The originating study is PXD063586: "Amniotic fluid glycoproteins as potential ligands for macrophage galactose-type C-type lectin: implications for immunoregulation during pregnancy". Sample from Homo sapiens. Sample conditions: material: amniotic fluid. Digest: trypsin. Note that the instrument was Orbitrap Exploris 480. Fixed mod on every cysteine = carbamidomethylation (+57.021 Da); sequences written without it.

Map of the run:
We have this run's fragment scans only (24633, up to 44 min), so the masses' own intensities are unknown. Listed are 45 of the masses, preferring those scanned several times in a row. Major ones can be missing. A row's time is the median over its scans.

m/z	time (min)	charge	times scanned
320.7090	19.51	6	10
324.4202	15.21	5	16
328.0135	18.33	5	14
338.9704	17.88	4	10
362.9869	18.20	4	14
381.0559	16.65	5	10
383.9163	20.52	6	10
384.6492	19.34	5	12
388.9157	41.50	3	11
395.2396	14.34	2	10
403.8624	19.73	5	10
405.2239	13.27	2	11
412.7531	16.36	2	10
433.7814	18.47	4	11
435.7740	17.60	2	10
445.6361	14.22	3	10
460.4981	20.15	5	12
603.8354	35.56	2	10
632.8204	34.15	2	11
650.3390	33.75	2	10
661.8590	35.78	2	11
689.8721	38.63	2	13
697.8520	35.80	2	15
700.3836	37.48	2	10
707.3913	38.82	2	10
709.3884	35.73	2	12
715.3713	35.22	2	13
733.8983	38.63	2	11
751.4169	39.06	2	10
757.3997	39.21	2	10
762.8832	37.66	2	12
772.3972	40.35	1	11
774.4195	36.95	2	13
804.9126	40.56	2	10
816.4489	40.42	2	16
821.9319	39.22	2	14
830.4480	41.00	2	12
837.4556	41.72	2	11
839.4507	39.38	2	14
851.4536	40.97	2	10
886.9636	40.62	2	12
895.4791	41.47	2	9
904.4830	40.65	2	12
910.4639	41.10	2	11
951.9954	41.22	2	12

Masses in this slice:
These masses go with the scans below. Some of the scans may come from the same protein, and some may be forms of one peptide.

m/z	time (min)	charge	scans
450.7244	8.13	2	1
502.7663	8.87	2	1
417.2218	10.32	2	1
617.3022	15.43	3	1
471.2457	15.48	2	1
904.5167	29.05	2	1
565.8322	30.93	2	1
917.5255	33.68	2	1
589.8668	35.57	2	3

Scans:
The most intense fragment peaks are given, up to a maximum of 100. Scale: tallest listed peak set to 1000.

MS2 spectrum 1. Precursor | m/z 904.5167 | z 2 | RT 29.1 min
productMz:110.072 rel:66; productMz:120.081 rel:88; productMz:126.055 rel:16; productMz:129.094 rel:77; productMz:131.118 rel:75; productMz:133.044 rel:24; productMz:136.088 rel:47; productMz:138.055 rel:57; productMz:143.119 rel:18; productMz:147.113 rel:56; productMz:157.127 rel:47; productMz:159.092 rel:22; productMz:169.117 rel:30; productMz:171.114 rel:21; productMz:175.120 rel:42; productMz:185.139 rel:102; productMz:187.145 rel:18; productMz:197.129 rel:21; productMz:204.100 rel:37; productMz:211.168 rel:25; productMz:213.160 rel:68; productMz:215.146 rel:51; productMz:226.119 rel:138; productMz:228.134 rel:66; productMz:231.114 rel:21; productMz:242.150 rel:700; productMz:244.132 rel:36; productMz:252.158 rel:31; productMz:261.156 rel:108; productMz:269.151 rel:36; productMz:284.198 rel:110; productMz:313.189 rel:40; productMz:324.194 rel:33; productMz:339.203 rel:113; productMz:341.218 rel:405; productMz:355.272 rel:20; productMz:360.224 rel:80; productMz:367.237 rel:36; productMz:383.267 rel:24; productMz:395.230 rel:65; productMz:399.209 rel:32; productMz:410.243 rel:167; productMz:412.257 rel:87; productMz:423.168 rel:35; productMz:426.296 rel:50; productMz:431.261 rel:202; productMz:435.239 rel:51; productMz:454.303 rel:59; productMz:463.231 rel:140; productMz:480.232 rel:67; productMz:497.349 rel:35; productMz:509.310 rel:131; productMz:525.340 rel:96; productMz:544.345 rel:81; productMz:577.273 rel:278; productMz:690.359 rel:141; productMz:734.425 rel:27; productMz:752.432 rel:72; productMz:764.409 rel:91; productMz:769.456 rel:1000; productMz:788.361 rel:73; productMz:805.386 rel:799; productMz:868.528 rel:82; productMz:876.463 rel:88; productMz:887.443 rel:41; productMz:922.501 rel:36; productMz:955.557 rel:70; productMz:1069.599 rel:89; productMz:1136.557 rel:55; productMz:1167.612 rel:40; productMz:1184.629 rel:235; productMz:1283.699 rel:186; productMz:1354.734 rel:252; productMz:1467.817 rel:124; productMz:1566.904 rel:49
Marked peaks:
int(AV-CO): 143.119
y1: 147.113
int(AV): 171.114
int(VP): 197.129
int(VL): 213.160
int(PQ): 226.119
int(QV): 228.134
b2: 242.150
y2-NH3: 244.132
y2: 261.156
int(VLA): 284.198
int(QIA): 313.189
b3-NH3: 324.194
int(PQI): 339.203
b3: 341.218
y3: 360.224
int(VLAV): 383.267
int(PQIA): 410.243
int(QVLA): 412.257
y4: 431.261
b4: 454.303
a5: 497.349
int(PQIAV): 509.310
b5: 525.340
y5: 544.345
y7-NH3: 752.432
y7: 769.456
y8: 868.528
b9-H2O: 922.501
y9: 955.557
y10: 1069.599
y11-NH3: 1167.612
y11: 1184.629
y12: 1283.699
y13: 1354.734
y14: 1467.817
Putative peptide: IQVLAVDNSVPQIAVNK
ID confidence: very strong, 99%

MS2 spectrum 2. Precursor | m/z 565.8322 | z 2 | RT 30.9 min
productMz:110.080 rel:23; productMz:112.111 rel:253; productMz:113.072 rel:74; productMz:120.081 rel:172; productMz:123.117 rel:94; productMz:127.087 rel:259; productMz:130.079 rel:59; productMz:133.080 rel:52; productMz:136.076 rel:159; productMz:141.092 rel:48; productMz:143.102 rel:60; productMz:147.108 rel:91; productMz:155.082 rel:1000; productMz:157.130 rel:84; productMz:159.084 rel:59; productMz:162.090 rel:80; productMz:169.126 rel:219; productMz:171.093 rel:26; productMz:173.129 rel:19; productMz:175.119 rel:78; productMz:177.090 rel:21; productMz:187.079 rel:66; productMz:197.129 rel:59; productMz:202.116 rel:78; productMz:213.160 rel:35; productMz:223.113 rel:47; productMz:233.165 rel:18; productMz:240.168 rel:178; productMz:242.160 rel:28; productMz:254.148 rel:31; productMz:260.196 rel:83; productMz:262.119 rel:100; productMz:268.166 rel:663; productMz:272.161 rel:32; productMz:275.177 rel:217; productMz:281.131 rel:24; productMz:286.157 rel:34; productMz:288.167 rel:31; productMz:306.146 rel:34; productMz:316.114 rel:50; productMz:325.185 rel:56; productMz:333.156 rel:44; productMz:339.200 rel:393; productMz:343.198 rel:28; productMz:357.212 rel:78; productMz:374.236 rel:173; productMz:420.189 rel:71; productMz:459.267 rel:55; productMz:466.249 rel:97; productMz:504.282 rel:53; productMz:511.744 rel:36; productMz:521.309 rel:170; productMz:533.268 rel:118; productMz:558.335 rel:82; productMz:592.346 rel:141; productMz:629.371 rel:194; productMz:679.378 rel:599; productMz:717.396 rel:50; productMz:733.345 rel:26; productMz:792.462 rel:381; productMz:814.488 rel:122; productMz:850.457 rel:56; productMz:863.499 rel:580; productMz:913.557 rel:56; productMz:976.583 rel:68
Marked peaks:
immonium F: 120.081
a2: 127.087
b2: 155.082
a3: 240.168
int(AIS-H2O): 254.148
y2: 260.196
int(FN): 262.119
b3: 268.166
int(AIS): 272.161
int(SAF): 306.146
int(AFN): 333.156
b4: 339.200
int(AISA): 343.198
y3-NH3: 357.212
y3: 374.236
int(SAFN): 420.189
y4-NH3: 504.282
y4: 521.309
y5: 592.346
y6: 679.378
y7: 792.462
y8: 863.499
y9: 976.583
Putative peptide: (+26)-AGIAISAFNLK
ID confidence: strong, 90%

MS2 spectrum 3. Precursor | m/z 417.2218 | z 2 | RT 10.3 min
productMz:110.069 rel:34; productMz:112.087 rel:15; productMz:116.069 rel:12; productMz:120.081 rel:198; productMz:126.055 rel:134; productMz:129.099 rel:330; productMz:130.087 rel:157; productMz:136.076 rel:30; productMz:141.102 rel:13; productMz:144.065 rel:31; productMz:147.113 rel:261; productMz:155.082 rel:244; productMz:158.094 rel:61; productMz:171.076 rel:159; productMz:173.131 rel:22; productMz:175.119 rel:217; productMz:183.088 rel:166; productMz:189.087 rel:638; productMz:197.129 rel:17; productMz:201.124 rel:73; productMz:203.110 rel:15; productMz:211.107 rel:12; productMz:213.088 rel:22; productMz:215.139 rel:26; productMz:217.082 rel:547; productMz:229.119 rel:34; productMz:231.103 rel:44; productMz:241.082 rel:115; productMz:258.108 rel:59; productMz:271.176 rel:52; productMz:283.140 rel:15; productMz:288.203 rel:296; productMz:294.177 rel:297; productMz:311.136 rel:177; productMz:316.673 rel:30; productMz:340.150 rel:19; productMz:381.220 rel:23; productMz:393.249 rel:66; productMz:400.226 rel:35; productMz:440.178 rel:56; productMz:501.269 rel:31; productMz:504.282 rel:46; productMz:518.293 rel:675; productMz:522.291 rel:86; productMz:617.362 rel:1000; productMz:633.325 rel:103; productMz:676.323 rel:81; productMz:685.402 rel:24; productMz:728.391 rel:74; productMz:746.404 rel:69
Marked peaks: none
Putative peptide: no reliable match

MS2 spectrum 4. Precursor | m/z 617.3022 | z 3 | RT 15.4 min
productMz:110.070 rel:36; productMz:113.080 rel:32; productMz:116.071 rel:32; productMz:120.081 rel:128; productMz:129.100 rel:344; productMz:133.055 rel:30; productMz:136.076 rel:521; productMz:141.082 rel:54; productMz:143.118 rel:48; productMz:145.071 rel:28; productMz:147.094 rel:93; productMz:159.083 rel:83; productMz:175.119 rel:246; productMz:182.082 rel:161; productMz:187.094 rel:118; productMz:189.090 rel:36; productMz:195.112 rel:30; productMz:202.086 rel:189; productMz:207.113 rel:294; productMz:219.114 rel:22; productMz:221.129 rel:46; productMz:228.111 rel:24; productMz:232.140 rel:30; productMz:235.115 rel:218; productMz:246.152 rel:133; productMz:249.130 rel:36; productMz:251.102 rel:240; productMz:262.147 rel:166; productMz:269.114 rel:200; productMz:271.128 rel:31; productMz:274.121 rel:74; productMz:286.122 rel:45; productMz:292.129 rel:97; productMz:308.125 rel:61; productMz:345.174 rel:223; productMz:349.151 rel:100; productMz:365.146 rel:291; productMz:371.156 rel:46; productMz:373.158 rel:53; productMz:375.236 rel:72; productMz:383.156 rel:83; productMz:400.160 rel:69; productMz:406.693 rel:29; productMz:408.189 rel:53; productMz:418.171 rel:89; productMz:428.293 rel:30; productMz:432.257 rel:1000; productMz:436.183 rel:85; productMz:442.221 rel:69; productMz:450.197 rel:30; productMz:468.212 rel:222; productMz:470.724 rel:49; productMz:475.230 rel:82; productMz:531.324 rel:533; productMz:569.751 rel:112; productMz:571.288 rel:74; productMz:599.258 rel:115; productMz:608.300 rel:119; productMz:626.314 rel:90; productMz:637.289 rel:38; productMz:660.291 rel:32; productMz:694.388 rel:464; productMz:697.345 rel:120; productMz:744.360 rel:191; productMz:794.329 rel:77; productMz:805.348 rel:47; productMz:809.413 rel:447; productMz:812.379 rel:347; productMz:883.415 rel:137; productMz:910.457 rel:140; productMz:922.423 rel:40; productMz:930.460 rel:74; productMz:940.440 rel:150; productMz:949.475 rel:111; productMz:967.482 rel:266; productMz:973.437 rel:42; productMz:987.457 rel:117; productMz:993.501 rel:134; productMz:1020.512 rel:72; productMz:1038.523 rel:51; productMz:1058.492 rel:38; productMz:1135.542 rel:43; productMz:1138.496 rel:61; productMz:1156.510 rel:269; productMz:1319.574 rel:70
Marked peaks:
immonium Y: 136.076
y1: 175.119
int(PP): 195.112
b3: 345.174
int(PSAD): 371.156
y3: 375.236
b8++: 406.693
y4: 432.257
int(PPSAD): 468.212
b10++: 470.724
y5: 531.324
b12-H2O++: 569.751
b6-H2O: 608.300
b6: 626.314
b13++: 660.291
y6: 694.388
b7: 697.345
y15-H2O++: 744.360
y7: 809.413
b8: 812.379
b9: 883.415
y8: 910.457
b10-H2O: 922.423
b10: 940.440
y9-H2O: 949.475
y9: 967.482
y10-H2O: 1020.512
y10: 1038.523
y11-H2O: 1135.542
b12-H2O: 1138.496
b12: 1156.510
b13: 1319.574
Putative peptide: KTDPPSADAGTDYVGISR
ID confidence: very strong, 99%

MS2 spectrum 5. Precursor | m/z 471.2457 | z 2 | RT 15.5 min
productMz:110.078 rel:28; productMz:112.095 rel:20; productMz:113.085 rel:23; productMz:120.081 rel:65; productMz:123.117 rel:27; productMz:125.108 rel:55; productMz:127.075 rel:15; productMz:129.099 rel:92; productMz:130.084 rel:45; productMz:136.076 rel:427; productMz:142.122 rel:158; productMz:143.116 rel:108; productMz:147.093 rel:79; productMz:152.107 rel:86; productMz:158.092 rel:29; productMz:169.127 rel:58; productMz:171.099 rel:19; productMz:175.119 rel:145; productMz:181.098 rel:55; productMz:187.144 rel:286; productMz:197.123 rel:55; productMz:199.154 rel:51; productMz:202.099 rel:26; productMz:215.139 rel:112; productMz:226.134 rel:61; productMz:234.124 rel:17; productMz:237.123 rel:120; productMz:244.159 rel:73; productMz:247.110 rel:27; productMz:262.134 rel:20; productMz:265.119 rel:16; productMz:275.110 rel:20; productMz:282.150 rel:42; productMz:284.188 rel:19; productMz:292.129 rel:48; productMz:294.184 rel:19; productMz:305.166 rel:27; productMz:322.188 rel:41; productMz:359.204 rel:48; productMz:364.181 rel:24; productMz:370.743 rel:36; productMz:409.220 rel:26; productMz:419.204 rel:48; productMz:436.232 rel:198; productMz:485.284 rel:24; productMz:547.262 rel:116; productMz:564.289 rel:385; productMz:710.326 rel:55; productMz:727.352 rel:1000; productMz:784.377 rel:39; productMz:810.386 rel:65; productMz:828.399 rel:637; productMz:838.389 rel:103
Marked peaks:
immonium F: 120.081
immonium Y: 136.076
y1-NH3: 158.092
y1: 175.119
a2: 187.144
b2: 215.139
int(TY-CO): 237.123
int(TY-H2O): 247.110
int(TY): 265.119
int(YQ): 292.129
y2: 322.188
y5++: 364.181
y3-NH3: 419.204
y3: 436.232
y4-NH3: 547.262
y4: 564.289
y5-NH3: 710.326
y5: 727.352
y6-H2O: 810.386
y6: 828.399
Putative peptide: LTYQNFR
ID confidence: very strong, 99%

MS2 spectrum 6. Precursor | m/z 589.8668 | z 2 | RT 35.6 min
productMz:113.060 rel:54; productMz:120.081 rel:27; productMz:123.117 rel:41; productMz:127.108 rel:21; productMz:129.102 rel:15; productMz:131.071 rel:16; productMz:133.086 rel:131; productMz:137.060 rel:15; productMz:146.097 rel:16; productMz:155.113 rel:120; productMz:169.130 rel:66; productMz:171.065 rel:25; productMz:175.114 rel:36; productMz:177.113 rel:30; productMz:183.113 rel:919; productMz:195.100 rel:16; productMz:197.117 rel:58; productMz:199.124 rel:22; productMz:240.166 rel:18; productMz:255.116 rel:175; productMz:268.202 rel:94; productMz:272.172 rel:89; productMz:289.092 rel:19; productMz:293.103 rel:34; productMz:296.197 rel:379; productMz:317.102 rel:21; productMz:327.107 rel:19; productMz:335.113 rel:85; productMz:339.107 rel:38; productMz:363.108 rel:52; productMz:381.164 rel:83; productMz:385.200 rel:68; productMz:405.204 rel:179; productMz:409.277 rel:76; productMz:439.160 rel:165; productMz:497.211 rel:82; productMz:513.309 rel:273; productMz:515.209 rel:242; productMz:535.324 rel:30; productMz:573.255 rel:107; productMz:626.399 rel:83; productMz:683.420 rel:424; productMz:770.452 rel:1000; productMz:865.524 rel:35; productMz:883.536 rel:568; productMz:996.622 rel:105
Marked peaks:
b2: 183.113
a3: 268.202
y2: 272.172
b3: 296.197
b4: 409.277
y5: 513.309
b6-H2O: 535.324
y6: 626.399
y7: 683.420
y8: 770.452
y9-H2O: 865.524
y9: 883.536
y10: 996.622
Putative peptide: (+26)-VGILSGLGALPR
ID confidence: strong, 85%

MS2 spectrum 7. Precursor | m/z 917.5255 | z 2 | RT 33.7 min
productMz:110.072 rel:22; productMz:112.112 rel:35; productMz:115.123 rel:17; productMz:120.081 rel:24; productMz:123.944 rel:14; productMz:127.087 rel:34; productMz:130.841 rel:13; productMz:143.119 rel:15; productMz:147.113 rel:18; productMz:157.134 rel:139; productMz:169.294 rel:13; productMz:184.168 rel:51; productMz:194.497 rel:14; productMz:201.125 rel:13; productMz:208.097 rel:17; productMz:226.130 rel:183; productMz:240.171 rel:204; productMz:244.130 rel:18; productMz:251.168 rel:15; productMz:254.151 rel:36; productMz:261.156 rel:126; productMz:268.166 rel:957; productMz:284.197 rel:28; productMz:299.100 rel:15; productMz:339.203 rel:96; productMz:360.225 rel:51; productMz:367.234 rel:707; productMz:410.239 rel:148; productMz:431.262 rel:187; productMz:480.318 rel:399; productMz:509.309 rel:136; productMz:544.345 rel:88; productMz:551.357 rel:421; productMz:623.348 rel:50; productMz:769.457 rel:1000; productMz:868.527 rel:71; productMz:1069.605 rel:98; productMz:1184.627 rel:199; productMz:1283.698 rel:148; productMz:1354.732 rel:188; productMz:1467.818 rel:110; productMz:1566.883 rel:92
Relative to scan 1, the neutral mass is about 26.02 Da heavier. Recurring here: scan 1's y5, y7, y8, y10, y11, y12, y13 and y14. Moved by the same mass: that scan's b2 to 268.166, b3 to 367.234, b4 to 480.318, b5 to 551.357.
Marked peaks:
a1: 112.112
y1: 147.113
a2: 240.171
y2-NH3: 244.130
y2: 261.156
b2: 268.166
int(VLA): 284.197
int(PQI): 339.203
y3: 360.225
b3: 367.234
int(PQIA): 410.239
y4: 431.262
b4: 480.318
int(PQIAV): 509.309
y5: 544.345
b5: 551.357
int(PQIAVN): 623.348
y7: 769.457
y8: 868.527
y10: 1069.605
y11: 1184.627
y12: 1283.698
y13: 1354.732
y14: 1467.818
y15: 1566.883
Putative peptide: (+26)-IQVLAVDNSVPQIAVNK
ID confidence: strong, 90%

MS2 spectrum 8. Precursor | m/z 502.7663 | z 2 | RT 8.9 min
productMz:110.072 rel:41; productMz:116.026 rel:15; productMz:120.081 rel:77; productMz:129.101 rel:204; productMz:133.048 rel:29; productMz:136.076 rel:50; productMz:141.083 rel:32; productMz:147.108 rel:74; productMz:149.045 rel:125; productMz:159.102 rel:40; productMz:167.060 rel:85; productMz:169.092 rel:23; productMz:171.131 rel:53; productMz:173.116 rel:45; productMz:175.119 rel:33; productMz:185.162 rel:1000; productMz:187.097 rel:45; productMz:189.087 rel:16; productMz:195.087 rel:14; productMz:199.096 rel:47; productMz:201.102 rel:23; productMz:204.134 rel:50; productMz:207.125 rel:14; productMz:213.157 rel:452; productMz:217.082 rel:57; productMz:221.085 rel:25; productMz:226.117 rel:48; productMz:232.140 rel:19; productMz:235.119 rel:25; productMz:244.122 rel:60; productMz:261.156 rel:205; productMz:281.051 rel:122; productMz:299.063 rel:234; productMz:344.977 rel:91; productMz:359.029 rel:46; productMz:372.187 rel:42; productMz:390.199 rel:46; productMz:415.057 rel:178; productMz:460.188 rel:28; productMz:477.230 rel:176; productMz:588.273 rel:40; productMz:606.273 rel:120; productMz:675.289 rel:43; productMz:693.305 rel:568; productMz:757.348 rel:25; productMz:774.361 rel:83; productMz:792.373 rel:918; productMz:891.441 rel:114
Marked peaks:
y1-H2O: 129.101
a2: 185.162
int(SE-CO): 189.087
b2: 213.157
int(SE): 217.082
y2: 261.156
y3-H2O: 372.187
y3: 390.199
y4: 477.230
y5: 606.273
y6-H2O: 675.289
y6: 693.305
y7-H2O: 774.361
y7: 792.373
y8: 891.441
Putative peptide: LVVSESENK
ID confidence: very strong, 99%

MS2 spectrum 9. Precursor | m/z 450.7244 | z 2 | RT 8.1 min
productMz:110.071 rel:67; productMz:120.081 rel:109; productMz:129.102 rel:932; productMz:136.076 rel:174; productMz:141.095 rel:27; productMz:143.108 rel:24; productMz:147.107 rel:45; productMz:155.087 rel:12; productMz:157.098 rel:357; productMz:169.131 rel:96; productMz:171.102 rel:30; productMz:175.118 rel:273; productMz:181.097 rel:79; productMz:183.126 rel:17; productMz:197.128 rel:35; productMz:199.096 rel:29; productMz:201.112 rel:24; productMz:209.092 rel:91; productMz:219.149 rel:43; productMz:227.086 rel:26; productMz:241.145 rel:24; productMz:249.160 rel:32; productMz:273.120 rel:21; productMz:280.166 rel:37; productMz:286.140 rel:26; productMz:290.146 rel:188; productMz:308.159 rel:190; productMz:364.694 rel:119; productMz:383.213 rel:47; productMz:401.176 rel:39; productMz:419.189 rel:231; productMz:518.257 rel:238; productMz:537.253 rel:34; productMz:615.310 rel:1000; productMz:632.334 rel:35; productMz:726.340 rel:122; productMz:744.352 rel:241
Marked peaks:
a2: 129.102
b2: 157.098
y1: 175.118
int(PV): 197.128
y2-NH3: 273.120
b3: 286.140
y2: 290.146
y5++: 308.159
y3-H2O: 401.176
y3: 419.189
y4: 518.257
y5: 615.310
y6: 744.352
Putative peptide: GVEPVEDR
ID confidence: very strong, 99%

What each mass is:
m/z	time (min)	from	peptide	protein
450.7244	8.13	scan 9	GVEPVEDR	FREM2
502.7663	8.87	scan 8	LVVSESENK	FREM2
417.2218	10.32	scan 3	unassigned	-
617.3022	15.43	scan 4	KTDPPSADAGTDYVGISR	FREM2
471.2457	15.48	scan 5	LTYQNFR	FREM2
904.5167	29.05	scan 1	IQVLAVDNSVPQIAVNK	FREM2
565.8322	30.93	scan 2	(+26)-AGIAISAFNLK	FREM2
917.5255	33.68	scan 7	(+26)-IQVLAVDNSVPQIAVNK	FREM2
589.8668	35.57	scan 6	(+26)-VGILSGLGALPR	FREM2

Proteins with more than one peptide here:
- Scans 1, 2, 4, 5, 6, 7, 8 and 9: 7 peptides of FRAS1-related extracellular matrix protein 2 (FREM2, Q5SZK8). These scans cover residues 218-229, 1129-1139, 1155-1162, 1541-1549, 1646-1662, 1759-1765 and 2049-2066 of its 3169 residues.